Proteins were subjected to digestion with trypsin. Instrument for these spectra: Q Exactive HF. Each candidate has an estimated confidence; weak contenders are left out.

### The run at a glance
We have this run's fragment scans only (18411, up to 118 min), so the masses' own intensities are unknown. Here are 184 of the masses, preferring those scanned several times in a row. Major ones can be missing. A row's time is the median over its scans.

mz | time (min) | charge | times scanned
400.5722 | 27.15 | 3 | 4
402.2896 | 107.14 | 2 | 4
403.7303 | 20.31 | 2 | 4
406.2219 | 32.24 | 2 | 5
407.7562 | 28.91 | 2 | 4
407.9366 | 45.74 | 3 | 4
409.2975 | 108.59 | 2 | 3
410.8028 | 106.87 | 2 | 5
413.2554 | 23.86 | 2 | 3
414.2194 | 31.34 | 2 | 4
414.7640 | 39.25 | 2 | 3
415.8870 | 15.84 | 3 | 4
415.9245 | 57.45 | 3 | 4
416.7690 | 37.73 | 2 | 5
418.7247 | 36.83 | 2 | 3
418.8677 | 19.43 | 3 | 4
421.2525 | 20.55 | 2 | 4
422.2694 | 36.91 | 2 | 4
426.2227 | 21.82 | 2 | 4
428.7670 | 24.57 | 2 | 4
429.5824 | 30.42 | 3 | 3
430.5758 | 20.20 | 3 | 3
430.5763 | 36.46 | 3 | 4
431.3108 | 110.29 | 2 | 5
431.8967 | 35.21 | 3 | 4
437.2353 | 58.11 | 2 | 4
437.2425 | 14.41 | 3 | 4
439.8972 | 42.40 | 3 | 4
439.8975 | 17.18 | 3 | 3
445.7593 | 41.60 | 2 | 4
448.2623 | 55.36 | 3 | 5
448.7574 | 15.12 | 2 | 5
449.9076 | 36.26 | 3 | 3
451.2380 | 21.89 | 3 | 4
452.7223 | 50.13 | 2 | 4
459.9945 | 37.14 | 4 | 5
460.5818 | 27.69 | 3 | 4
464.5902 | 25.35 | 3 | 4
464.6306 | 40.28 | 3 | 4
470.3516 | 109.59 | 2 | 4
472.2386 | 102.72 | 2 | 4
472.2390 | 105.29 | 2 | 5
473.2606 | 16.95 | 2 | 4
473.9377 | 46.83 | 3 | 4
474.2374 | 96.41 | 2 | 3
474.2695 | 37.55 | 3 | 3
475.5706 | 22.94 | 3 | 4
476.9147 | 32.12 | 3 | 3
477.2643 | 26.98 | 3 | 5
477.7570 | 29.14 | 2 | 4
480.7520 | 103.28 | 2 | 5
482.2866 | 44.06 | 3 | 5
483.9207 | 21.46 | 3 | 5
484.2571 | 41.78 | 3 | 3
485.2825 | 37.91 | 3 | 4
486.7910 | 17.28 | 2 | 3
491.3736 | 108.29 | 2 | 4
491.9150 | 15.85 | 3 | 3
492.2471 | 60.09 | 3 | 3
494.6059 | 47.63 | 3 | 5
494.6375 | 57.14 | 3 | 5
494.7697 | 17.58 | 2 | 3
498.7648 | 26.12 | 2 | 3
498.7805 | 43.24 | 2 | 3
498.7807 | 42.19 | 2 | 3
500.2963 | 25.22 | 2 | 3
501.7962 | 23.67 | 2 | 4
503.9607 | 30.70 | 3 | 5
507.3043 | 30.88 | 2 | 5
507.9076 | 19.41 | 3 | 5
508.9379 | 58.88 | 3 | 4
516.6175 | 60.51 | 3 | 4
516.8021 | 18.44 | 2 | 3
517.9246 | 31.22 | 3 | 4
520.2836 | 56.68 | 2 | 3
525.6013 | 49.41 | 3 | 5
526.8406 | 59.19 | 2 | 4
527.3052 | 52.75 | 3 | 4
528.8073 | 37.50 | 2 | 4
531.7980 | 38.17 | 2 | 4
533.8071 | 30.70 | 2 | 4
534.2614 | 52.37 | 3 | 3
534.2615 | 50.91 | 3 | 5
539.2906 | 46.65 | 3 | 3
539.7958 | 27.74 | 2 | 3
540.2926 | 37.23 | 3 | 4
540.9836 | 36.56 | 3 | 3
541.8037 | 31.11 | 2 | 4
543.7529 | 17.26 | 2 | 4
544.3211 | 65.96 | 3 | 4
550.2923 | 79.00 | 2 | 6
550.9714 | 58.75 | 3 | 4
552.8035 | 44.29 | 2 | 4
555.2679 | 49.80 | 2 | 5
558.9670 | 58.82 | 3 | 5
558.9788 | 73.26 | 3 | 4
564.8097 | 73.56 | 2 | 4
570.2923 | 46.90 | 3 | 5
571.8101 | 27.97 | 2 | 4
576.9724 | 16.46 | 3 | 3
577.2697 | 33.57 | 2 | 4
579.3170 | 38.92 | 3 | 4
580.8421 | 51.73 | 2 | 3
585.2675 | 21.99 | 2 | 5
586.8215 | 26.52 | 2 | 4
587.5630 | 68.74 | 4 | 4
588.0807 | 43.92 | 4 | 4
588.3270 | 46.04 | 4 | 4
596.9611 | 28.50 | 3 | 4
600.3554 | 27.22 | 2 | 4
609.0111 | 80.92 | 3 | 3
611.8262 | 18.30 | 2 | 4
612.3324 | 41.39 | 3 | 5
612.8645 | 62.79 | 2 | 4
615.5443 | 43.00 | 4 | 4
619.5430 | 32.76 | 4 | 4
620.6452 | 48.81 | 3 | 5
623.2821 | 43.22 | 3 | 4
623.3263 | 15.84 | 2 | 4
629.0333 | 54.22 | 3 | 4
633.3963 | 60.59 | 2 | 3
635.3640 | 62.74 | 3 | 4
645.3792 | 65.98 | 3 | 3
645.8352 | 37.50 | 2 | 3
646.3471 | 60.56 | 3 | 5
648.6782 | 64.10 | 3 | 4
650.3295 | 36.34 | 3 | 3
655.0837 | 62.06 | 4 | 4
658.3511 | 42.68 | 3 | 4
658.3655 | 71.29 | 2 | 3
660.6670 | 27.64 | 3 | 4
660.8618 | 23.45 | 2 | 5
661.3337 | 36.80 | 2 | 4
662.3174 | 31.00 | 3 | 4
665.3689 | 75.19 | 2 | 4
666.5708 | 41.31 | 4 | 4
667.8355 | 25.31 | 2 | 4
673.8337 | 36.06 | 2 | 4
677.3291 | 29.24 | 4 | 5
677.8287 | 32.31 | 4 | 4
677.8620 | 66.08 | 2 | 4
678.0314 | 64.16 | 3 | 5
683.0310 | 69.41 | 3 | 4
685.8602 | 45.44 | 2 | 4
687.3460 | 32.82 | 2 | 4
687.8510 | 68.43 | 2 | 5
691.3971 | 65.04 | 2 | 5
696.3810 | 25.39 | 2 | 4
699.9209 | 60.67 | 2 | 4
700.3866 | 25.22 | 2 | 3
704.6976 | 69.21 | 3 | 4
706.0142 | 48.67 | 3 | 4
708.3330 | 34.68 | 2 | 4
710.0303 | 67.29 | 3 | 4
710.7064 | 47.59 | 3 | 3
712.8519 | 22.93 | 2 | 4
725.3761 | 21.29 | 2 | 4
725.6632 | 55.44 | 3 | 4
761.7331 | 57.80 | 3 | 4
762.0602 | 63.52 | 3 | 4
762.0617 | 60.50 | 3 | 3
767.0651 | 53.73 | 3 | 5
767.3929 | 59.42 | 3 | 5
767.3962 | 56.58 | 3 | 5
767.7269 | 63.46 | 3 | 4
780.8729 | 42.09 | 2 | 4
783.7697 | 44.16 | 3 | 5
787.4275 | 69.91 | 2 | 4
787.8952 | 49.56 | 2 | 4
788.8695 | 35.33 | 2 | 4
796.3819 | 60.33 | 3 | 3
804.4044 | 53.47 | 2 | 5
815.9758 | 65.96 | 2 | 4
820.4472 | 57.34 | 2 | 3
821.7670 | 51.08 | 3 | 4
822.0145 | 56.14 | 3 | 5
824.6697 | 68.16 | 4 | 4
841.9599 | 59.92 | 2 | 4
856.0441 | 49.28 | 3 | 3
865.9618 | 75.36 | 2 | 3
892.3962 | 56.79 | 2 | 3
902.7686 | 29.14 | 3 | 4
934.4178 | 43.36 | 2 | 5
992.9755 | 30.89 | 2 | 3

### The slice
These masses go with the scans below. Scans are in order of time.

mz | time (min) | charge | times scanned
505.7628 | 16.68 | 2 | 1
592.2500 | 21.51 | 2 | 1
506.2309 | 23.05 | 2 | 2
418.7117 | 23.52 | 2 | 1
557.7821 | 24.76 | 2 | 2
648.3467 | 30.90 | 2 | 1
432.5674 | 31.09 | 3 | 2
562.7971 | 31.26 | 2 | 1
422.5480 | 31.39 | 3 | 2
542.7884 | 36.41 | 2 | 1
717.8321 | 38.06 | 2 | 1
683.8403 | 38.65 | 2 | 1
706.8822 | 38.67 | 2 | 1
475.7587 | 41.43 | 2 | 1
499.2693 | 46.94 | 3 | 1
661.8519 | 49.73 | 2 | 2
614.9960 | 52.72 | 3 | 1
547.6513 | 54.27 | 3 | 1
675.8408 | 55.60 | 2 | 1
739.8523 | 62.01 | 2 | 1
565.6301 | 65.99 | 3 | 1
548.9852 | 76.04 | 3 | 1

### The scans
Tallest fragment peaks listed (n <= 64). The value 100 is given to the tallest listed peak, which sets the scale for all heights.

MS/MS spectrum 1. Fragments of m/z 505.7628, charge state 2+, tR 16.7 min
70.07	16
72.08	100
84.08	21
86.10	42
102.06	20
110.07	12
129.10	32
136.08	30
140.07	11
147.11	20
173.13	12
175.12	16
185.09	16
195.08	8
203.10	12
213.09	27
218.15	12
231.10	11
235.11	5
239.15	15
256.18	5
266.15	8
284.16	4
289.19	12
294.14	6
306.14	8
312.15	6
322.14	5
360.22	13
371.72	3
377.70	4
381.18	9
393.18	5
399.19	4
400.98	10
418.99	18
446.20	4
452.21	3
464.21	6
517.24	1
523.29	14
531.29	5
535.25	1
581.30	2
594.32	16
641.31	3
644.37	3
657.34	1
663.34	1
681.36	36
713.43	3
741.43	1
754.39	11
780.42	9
Sequence: ETVSAYAAAK [99%]
Assignments:
147.11  y1
218.15  y2
289.19  y3
360.22  y4
523.29  y5
594.32  y6
681.36  y7
780.42  y8
231.10  b2
129.10  y1-H2O
663.34  y7-H2O
213.09  b2-H2O
312.15  b3-H2O
399.19  b4-H2O
102.06  a1
203.10  a2
235.11  int AY
306.14  int AYA
322.14  int SAY
393.18  int SAYA
72.08  immonium V
84.08  immonium K-NH3
136.08  immonium Y

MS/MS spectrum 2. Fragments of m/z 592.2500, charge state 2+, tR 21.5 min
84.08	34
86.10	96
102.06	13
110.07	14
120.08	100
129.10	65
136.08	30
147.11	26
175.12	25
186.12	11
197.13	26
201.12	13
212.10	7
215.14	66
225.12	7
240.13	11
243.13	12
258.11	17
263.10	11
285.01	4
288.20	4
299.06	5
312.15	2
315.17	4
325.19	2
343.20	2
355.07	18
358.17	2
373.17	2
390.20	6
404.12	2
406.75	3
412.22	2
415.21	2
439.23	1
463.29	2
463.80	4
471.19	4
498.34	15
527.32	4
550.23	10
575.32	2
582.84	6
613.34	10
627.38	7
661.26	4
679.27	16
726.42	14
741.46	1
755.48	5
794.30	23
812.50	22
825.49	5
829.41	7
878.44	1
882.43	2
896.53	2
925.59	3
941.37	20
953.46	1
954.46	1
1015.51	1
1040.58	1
Sequence: EIFDEC[+57.0215]NEK [99%]
Assignments:
147.11  y1
550.23  y4
679.27  y5
941.37  y7
471.19  y7++
243.13  b2
794.30  b6
129.10  y1-H2O
373.17  y3-NH3
661.26  y5-H2O
225.12  b2-H2O
102.06  a1
215.14  a2
263.10  int FD
404.12  int EC[+57.0215]N
84.08  immonium K-NH3
86.10  immonium L/I
120.08  immonium F

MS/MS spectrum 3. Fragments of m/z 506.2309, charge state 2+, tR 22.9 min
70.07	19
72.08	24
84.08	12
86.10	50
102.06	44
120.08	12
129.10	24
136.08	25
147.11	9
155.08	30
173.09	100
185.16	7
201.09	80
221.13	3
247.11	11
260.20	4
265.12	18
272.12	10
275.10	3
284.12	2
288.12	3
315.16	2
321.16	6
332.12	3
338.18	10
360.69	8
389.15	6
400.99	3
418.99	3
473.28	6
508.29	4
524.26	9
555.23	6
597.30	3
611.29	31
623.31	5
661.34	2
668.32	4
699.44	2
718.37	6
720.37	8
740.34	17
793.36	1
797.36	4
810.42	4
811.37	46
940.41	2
Sequence: AEAESWYR [95%]
Assignments:
338.18  y2
524.26  y3
611.29  y4
740.34  y5
811.37  y6
940.41  y7
201.09  b2
272.12  b3
321.16  y2-NH3
793.36  y6-H2O
173.09  a2
288.12  int AES
102.06  immonium E
136.08  immonium Y

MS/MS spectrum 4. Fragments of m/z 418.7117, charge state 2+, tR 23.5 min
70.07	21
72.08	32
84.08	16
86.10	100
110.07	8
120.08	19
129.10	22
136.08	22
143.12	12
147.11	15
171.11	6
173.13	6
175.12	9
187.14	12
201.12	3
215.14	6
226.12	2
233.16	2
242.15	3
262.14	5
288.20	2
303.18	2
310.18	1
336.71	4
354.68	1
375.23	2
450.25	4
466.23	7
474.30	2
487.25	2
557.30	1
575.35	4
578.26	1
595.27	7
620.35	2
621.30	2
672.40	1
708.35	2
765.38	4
Sequence: AGLEGFDK [99%]
Assignments:
147.11  y1
262.14  y2
466.23  y4
595.27  y5
708.35  y6
354.68  y6++
765.38  y7
242.15  b3
129.10  y1-H2O
143.12  int GL-CO
171.11  int GL
84.08  immonium K-NH3
86.10  immonium L/I
120.08  immonium F

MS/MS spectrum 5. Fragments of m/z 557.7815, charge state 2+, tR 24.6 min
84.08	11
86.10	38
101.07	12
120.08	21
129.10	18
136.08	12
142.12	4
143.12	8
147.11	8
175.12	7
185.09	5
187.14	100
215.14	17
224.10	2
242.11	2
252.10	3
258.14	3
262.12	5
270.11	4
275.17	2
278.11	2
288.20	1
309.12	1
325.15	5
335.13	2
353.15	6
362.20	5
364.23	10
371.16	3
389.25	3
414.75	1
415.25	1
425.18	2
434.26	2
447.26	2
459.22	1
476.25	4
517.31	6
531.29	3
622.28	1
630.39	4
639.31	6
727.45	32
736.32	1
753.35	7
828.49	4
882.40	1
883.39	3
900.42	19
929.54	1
Sequence: TIFNYNSQK [99%]
Assignments:
147.11  y1
275.17  y2
900.42  y7
215.14  b2
362.20  b3
476.25  b4
639.31  b5
753.35  b6
129.10  y1-H2O
258.14  y2-NH3
882.40  y7-H2O
883.39  y7-NH3
459.22  b4-NH3
622.28  b5-NH3
736.32  b6-NH3
187.14  a2
262.12  int FN
278.11  int NY
425.18  int FNY
84.08  immonium K-NH3
86.10  immonium L/I
101.07  immonium Q
120.08  immonium F
136.08  immonium Y

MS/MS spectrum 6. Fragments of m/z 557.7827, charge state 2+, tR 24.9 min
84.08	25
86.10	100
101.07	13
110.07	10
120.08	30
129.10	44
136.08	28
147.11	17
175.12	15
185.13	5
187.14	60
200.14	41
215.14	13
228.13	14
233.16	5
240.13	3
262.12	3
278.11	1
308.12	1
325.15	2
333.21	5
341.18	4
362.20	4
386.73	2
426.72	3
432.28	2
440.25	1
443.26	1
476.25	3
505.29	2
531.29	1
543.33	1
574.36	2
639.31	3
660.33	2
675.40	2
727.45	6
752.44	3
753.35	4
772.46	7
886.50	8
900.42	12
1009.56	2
The same precursor as scan 5 and at about the same time. The peaks in common include that scan's b2, b3, b4, b5, b6, y1 and y7.
Sequence: TIFNYNSQK [99%]
Assignments:
147.11  y1
900.42  y7
215.14  b2
362.20  b3
476.25  b4
639.31  b5
753.35  b6
129.10  y1-H2O
187.14  a2
262.12  int FN
278.11  int NY
84.08  immonium K-NH3
86.10  immonium L/I
101.07  immonium Q
120.08  immonium F
136.08  immonium Y

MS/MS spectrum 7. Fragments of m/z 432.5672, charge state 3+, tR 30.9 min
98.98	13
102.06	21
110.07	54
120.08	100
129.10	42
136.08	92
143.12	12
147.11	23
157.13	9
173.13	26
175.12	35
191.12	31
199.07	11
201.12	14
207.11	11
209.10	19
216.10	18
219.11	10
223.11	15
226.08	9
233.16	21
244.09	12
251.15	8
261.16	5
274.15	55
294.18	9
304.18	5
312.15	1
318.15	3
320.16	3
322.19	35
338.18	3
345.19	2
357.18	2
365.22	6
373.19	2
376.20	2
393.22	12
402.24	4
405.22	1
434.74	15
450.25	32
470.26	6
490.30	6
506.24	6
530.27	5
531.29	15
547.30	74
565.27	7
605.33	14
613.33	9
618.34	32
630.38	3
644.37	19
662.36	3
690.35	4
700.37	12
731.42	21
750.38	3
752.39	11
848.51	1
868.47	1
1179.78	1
Sequence: NELAHIAPGAFR [99%]
Assignments:
175.12  y1
322.19  y2
393.22  y3
450.25  y4
547.30  y5
274.15  y5++
618.34  y6
731.42  y7
868.47  y8
434.74  y8++
470.26  y9++
244.09  b2
357.18  b3
565.27  b5
304.18  y2-H2O
376.20  y3-NH3
530.27  y5-NH3
226.08  b2-H2O
216.10  a2
191.12  int AF-CO
209.10  int AH
219.11  int AF
251.15  int HI
373.19  int PGAF
102.06  immonium E
110.07  immonium H
120.08  immonium F

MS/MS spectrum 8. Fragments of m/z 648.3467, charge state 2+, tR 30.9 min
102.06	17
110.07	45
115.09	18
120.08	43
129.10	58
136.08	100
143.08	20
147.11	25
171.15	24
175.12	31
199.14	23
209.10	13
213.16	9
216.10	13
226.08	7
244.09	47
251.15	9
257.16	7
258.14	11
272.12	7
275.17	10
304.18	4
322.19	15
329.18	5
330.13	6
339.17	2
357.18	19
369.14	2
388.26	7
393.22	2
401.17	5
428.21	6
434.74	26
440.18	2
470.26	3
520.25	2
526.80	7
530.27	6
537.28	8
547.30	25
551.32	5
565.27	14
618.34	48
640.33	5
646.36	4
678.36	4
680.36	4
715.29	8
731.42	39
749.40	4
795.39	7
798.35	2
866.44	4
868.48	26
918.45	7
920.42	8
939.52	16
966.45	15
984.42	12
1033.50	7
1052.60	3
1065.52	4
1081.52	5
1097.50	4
The same neutral mass as scan 7, at another charge and at about the same time. The peaks in common include that scan's y2, y3, y5, y6, y7, y8, y8++ and y9++.
Sequence: NELAHIAPGAFR [99%]
Assignments:
175.12  y1
322.19  y2
393.22  y3
547.30  y5
618.34  y6
731.42  y7
868.48  y8
434.74  y8++
939.52  y9
470.26  y9++
1052.60  y10
526.80  y10++
244.09  b2
357.18  b3
428.21  b4
565.27  b5
678.36  b6
749.40  b7
304.18  y2-H2O
530.27  y5-NH3
226.08  b2-H2O
339.17  b3-H2O
216.10  a2
329.18  a3
537.28  a5
209.10  int AH
251.15  int HI
102.06  immonium E
110.07  immonium H
120.08  immonium F

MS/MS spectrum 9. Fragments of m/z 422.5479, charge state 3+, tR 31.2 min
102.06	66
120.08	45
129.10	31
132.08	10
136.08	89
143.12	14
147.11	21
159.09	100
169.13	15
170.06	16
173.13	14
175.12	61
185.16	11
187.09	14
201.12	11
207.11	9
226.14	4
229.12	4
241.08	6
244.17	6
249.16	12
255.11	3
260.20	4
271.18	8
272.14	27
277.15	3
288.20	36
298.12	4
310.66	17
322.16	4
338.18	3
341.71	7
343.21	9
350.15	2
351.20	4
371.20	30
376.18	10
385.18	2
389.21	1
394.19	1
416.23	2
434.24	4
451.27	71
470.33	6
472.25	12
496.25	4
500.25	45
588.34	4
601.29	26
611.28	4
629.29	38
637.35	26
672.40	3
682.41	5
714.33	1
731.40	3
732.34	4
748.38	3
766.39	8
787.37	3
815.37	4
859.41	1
Sequence: RDVEEWYIR [99%]
Assignments:
175.12  y1
288.20  y2
451.27  y3
226.14  y3++
637.35  y4
766.39  y5
272.14  b2
371.20  b3
500.25  b4
629.29  b5
815.37  b6
271.18  y2-NH3
434.24  y3-NH3
310.66  y4-NH3++
748.38  y5-H2O
255.11  b2-NH3
611.28  b5-H2O
343.21  a3
472.25  a4
601.29  a5
787.37  a6
201.12  int VE-CO
229.12  int VE
249.16  int YI-CO
277.15  int YI
322.16  int WY-CO
350.15  int WY
102.06  immonium E
136.08  immonium Y
159.09  immonium W

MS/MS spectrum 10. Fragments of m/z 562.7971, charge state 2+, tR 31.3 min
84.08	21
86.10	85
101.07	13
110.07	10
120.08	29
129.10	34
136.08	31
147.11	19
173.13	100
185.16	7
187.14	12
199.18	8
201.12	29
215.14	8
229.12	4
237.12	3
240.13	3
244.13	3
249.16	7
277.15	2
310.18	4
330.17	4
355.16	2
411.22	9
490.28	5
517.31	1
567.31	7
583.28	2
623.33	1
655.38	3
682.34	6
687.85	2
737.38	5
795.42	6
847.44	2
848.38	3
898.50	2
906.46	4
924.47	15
Sequence: TVEIDGTVYK [50%] / TVEIDGVTYK [40%]
Assignments under the best match:
147.11  y1
310.18  y2
567.31  y5
682.34  y6
795.42  y7
924.47  y8
201.12  b2
330.17  b3
129.10  y1-H2O
906.46  y8-H2O
173.13  a2
229.12  int VE
84.08  immonium K-NH3
86.10  immonium L/I
136.08  immonium Y

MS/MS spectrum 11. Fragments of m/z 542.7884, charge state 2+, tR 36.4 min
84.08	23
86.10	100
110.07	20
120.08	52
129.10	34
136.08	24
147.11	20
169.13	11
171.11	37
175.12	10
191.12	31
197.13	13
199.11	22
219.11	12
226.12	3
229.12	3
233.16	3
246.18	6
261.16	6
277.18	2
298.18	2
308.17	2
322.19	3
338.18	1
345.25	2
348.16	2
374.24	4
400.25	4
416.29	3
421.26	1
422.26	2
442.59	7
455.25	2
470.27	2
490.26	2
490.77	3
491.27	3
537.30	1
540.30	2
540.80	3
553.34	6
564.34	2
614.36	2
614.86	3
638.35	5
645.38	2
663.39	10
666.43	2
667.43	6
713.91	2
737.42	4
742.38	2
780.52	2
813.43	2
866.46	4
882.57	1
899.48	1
Sequence: AFEVTYLNK [99%]
Assignments:
147.11  y1
261.16  y2
374.24  y3
537.30  y4
638.35  y5
737.42  y6
866.46  y7
219.11  b2
348.16  b3
129.10  y1-H2O
191.12  a2
229.12  int EV
84.08  immonium K-NH3
86.10  immonium L/I
120.08  immonium F
136.08  immonium Y

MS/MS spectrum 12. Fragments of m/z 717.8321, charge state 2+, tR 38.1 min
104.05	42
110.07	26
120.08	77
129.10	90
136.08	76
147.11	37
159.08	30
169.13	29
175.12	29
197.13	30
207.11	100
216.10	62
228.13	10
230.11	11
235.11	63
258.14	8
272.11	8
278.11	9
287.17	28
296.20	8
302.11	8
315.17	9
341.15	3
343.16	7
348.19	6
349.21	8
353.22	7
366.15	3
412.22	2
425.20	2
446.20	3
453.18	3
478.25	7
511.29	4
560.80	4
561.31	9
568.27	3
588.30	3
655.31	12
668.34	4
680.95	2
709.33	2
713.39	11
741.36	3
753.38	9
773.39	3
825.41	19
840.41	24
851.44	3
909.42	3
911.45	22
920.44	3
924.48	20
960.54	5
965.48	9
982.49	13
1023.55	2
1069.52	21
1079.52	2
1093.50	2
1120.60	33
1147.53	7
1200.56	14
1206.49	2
Sequence: SFMSAASFQETTK [99%]
Assignments:
147.11  y1
349.21  y3
478.25  y4
753.38  y6
840.41  y7
911.45  y8
982.49  y9
1069.52  y10
1200.56  y11
235.11  b2
366.15  b3
453.18  b4
129.10  y1-H2O
588.30  y5-H2O
207.11  a2
159.08  int SA
230.11  int SAA
104.05  immonium M
120.08  immonium F

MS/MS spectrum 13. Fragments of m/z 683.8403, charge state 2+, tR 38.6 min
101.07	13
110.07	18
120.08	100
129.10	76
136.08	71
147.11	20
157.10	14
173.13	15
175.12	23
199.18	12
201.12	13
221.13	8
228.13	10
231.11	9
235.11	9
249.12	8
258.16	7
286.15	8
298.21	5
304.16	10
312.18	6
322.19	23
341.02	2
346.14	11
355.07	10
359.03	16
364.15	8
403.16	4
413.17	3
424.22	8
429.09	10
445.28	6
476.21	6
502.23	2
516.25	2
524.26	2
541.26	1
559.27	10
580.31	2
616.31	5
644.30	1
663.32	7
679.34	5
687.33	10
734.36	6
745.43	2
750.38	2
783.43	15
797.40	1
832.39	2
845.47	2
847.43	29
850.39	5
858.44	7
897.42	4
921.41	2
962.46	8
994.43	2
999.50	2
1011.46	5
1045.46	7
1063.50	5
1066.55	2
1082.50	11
Sequence: GVFTDPASM[+15.9949]LQGK [99%]
Assignments:
147.11  y1
445.28  y4
679.34  y6
750.38  y7
847.43  y8
424.22  y8++
962.46  y9
1063.50  y10
157.10  b2
304.16  b3
783.43  y8-CH4SO
999.50  y10-CH4SO
286.15  b3-H2O
502.23  b5-H2O
129.10  a2
221.13  int FT-CO
231.11  int FT-H2O
249.12  int FT
346.14  int FTD-H2O
364.15  int FTD
403.16  int PASM[+15.9949]
516.25  int PASM[+15.9949]L
644.30  int PASM[+15.9949]LQ
101.07  immonium Q
120.08  immonium F

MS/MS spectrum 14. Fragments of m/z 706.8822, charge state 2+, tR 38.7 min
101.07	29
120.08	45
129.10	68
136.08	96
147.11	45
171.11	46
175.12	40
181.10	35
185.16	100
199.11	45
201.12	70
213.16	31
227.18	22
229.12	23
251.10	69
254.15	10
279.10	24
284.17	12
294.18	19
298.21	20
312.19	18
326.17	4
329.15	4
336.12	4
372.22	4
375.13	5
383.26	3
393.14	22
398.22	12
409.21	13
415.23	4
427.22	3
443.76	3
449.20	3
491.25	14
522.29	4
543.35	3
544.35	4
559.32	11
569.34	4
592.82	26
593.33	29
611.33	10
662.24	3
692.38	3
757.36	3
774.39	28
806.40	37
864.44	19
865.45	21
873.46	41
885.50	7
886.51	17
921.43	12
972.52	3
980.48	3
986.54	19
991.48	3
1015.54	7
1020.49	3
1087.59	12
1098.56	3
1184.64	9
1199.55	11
Sequence: DLPTIVYNVNHK [99%]
Assignments:
147.11  y1
284.17  y2
398.22  y3
611.33  y5
774.39  y6
873.46  y7
986.54  y8
1087.59  y9
1184.64  y10
592.82  y10++
229.12  b2
326.17  b3
427.22  b4
1015.54  b9
129.10  y1-H2O
757.36  y6-NH3
409.21  b4-H2O
522.29  b5-H2O
201.12  a2
294.18  int LPT-H2O
312.19  int LPT
136.08  immonium Y
593.33  y10++ isotope

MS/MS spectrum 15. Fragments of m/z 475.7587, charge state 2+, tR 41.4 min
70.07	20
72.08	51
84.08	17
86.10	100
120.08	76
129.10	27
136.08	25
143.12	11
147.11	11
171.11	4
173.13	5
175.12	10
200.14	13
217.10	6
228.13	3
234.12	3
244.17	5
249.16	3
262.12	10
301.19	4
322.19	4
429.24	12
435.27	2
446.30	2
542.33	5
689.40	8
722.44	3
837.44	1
Sequence: FNFLGAGPK [99%]
Assignments:
147.11  y1
244.17  y2
301.19  y3
429.24  y5
542.33  y6
689.40  y7
262.12  b2
129.10  y1-H2O
234.12  a2
143.12  int LG-CO
171.11  int LG
70.07  immonium P
84.08  immonium K-NH3
86.10  immonium L/I
120.08  immonium F

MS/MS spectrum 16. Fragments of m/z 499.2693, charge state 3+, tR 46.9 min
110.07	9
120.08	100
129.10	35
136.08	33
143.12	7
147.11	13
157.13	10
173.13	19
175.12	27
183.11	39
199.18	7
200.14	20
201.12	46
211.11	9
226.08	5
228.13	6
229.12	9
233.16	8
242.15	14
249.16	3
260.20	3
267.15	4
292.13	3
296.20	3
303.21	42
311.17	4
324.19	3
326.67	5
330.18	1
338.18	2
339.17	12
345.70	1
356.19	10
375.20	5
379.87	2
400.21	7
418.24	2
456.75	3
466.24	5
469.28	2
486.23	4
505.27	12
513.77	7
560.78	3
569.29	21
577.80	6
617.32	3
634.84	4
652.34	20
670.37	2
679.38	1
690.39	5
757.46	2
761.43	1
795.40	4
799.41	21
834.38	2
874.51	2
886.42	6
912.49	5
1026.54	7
Sequence: EVIQNLFFSDKR [99%]
Assignments:
175.12  y1
303.21  y2
418.24  y3
505.27  y4
652.34  y5
326.67  y5++
799.41  y6
400.21  y6++
912.49  y7
456.75  y7++
1026.54  y8
513.77  y8++
577.80  y9++
229.12  b2
569.29  y9-NH3++
211.11  b2-H2O
324.19  b3-H2O
679.38  b6-H2O
201.12  a2
200.14  int NL-CO
228.13  int NL
242.15  int IQ
356.19  int IQN
375.20  int NLF
469.28  int IQNL
120.08  immonium F

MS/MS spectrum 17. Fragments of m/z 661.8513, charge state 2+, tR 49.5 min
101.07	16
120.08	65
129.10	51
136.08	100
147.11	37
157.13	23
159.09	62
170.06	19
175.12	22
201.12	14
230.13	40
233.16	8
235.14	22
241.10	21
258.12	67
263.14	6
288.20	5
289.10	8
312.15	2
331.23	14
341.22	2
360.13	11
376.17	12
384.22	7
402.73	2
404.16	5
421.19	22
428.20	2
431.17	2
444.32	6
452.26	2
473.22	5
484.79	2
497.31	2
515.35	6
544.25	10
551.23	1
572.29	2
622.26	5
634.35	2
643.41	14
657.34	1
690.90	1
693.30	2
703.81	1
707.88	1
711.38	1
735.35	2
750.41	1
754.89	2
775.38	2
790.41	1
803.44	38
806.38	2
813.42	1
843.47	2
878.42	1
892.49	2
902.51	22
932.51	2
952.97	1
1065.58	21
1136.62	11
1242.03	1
Sequence: WAYVC[+57.0215]GAAIAIK [99%]
Assignments:
147.11  y1
331.23  y3
444.32  y4
515.35  y5
643.41  y7
803.44  y8
902.51  y9
1065.58  y10
1136.62  y11
258.12  b2
421.19  b3
129.10  y1-H2O
230.13  a2
235.14  int YV-CO
263.14  int YV
289.10  int C[+57.0215]GA
360.13  int C[+57.0215]GAA
136.08  immonium Y
159.09  immonium W

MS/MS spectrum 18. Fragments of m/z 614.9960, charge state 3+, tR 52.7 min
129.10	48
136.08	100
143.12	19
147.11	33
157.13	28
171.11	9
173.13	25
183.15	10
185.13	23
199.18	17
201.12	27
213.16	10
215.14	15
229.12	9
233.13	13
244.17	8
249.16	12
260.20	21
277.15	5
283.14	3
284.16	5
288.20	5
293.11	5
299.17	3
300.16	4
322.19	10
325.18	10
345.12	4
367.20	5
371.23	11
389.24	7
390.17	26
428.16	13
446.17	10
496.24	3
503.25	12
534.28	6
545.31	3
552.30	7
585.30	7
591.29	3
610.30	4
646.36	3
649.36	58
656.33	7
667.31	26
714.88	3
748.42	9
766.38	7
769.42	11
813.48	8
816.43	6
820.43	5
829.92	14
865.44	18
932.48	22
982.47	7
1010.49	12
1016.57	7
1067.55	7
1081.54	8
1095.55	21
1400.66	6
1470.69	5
Sequence: LAVDRVDYYVPYELK [99%]
Assignments:
147.11  y1
260.20  y2
389.24  y3
552.30  y4
649.36  y5
325.18  y5++
748.42  y6
829.92  y13++
865.44  y14++
185.13  b2
769.42  b7
932.48  b8
1095.55  b9
129.10  y1-H2O
371.23  y3-H2O
157.13  a2
1067.55  a9
143.12  int AV-CO
171.11  int AV
293.11  int YE
390.17  int PYE
503.25  int PYEL
136.08  immonium Y

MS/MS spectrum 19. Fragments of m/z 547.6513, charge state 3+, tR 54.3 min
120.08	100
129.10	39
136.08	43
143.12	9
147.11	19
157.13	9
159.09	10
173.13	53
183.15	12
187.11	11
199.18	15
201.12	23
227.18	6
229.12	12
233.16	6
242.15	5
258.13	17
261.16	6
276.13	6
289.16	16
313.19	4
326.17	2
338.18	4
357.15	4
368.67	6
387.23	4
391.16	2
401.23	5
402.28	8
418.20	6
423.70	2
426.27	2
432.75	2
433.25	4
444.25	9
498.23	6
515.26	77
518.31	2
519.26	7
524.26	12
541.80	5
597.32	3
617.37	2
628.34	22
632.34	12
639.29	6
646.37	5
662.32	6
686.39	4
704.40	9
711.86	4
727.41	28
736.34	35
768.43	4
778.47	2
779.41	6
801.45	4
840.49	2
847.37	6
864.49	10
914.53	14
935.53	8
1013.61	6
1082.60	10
Sequence: IKDLFSPIVLPENR [98%]
Assignments:
289.16  y2
418.20  y3
515.26  y4
258.13  y4++
628.34  y5
727.41  y6
840.49  y7
617.37  b5
704.40  b6
801.45  b7
401.23  b7++
914.53  b8
1013.61  b9
498.23  y4-NH3
686.39  b6-H2O
120.08  immonium F
Likely interfering peptide: KNEFIFQPDWYR/3 at m/z 548.27, with y2 338.18, b4 519.26, y3 524.26, b5 632.34, y4 639.29, y5 736.34, b6 779.41

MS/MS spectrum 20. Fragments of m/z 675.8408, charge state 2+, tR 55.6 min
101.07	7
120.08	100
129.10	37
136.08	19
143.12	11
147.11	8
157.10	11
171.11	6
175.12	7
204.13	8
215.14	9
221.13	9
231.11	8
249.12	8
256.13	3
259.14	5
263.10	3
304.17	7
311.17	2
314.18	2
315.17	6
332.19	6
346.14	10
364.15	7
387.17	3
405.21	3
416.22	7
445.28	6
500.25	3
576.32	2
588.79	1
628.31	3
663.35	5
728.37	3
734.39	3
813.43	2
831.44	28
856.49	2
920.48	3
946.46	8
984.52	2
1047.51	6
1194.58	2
Compared with scan 13, this peptide measures about 16.00 Da lighter. The peaks in common include scan 13's b2, b3, y1 and y4. Moved by the same mass, divided by the ion's charge: scan 13's y6 to 663.35, y7 to 734.39, y8 to 831.44, y8++ to 416.22, y9 to 946.46.
Sequence: GVFTDPASMLQGK [99%]
Assignments:
147.11  y1
204.13  y2
332.19  y3
445.28  y4
576.32  y5
663.35  y6
734.39  y7
831.44  y8
416.22  y8++
946.46  y9
1047.51  y10
1194.58  y11
157.10  b2
304.17  b3
405.21  b4
314.18  y3-H2O
315.17  y3-NH3
813.43  y8-H2O
588.79  y11-H2O++
129.10  a2
221.13  int FT-CO
231.11  int FT-H2O
249.12  int FT
256.13  int PAS
346.14  int FTD-H2O
364.15  int FTD
387.17  int PASM
500.25  int PASML
628.31  int PASMLQ
101.07  immonium Q
120.08  immonium F

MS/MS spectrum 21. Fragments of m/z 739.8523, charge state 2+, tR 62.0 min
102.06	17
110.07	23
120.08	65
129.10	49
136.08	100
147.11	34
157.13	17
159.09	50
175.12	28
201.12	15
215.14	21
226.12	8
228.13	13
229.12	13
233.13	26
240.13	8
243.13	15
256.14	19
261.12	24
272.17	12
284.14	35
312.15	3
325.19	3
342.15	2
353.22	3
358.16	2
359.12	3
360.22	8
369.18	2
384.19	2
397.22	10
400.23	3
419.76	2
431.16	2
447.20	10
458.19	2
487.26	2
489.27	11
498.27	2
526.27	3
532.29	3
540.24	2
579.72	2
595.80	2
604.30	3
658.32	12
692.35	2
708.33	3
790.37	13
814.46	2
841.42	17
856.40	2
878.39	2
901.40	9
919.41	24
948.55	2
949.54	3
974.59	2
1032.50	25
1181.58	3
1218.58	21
Sequence: YPWIEWDENVK [99%]
Assignments:
147.11  y1
360.22  y3
489.27  y4
604.30  y5
790.37  y6
919.41  y7
1032.50  y8
1218.58  y9
658.32  y10++
261.12  b2
447.20  b3
129.10  y1-H2O
901.40  y7-H2O
233.13  a2
215.14  int IE-CO
243.13  int IE
256.14  int PW-CO
284.14  int PW
359.12  int DEN
397.22  int PWI
431.16  int EWD
458.19  int DENV
526.27  int PWIE
102.06  immonium E
136.08  immonium Y
159.09  immonium W

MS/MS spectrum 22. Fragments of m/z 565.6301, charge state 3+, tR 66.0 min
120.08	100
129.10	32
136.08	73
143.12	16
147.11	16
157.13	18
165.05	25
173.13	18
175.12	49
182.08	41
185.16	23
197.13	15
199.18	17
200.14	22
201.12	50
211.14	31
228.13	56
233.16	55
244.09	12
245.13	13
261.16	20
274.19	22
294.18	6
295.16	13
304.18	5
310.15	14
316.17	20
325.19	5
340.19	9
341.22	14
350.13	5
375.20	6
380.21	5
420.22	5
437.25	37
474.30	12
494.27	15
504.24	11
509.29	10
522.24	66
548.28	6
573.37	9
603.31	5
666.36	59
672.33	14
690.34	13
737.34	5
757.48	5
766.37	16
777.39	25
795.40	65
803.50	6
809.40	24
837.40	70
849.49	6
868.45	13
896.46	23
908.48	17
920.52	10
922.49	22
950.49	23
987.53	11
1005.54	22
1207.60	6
Sequence: INLFDSPLETQYVR [99%]
Assignments:
175.12  y1
274.19  y2
437.25  y3
666.36  y5
795.40  y6
908.48  y7
1005.54  y8
1207.60  y10
228.13  b2
341.22  b3
603.31  b5
690.34  b6
420.22  y3-NH3
548.28  y4-NH3
777.39  y6-H2O
987.53  y8-H2O
494.27  y8-H2O++
672.33  b6-H2O
200.14  a2
211.14  int PL
233.16  int LF-CO
261.16  int LF
340.19  int PLE
350.13  int FDS
375.20  int NLF
120.08  immonium F
136.08  immonium Y

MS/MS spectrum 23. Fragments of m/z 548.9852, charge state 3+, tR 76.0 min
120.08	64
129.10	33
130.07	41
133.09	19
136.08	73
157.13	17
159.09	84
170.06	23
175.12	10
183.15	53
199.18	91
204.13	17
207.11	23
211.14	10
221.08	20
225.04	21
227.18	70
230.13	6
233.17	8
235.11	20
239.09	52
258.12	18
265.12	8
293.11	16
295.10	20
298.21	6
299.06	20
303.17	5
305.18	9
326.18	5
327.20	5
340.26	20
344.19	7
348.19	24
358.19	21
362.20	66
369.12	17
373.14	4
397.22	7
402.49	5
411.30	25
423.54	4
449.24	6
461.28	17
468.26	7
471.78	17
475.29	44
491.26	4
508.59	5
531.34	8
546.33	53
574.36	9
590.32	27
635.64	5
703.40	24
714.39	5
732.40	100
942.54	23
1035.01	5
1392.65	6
Sequence: IILAYEPIWAIGTGK [99%]
Assignments:
204.13  y2
305.18  y3
362.20  y4
475.29  y5
546.33  y6
732.40  y7
942.54  y9
471.78  y9++
227.18  b2
340.26  b3
411.30  b4
574.36  b5
703.40  b6
129.10  y1-H2O
344.19  y4-H2O
714.39  y7-H2O
358.19  y7-NH3++
199.18  a2
183.15  int PI-CO
207.11  int AY-CO
211.14  int PI
230.13  int WA-CO
235.11  int AY
258.12  int WA
265.12  int YE-CO
293.11  int YE
298.21  int ILA
348.19  int LAY
397.22  int PIW
461.28  int ILAY
468.26  int PIWA
136.08  immonium Y
159.09  immonium W

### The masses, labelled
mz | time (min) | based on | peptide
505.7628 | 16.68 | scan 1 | ETVSAYAAAK
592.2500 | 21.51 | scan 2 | EIFDEC[+57.0215]NEK
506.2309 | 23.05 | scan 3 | AEAESWYR
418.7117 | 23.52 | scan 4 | AGLEGFDK
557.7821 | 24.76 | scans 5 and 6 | TIFNYNSQK
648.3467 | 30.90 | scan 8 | NELAHIAPGAFR
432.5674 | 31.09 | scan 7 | NELAHIAPGAFR
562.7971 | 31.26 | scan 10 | TVEIDGTVYK (uncertain)
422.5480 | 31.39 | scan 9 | RDVEEWYIR
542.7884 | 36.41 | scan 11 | AFEVTYLNK
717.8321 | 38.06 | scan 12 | SFMSAASFQETTK
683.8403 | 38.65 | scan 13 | GVFTDPASM[+15.9949]LQGK
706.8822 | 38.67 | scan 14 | DLPTIVYNVNHK
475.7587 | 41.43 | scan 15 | FNFLGAGPK
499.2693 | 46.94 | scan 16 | EVIQNLFFSDKR
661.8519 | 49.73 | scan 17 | WAYVC[+57.0215]GAAIAIK
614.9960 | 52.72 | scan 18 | LAVDRVDYYVPYELK
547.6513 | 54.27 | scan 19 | IKDLFSPIVLPENR
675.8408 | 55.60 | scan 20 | GVFTDPASMLQGK
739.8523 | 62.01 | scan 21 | YPWIEWDENVK
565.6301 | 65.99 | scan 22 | INLFDSPLETQYVR
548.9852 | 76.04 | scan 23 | IILAYEPIWAIGTGK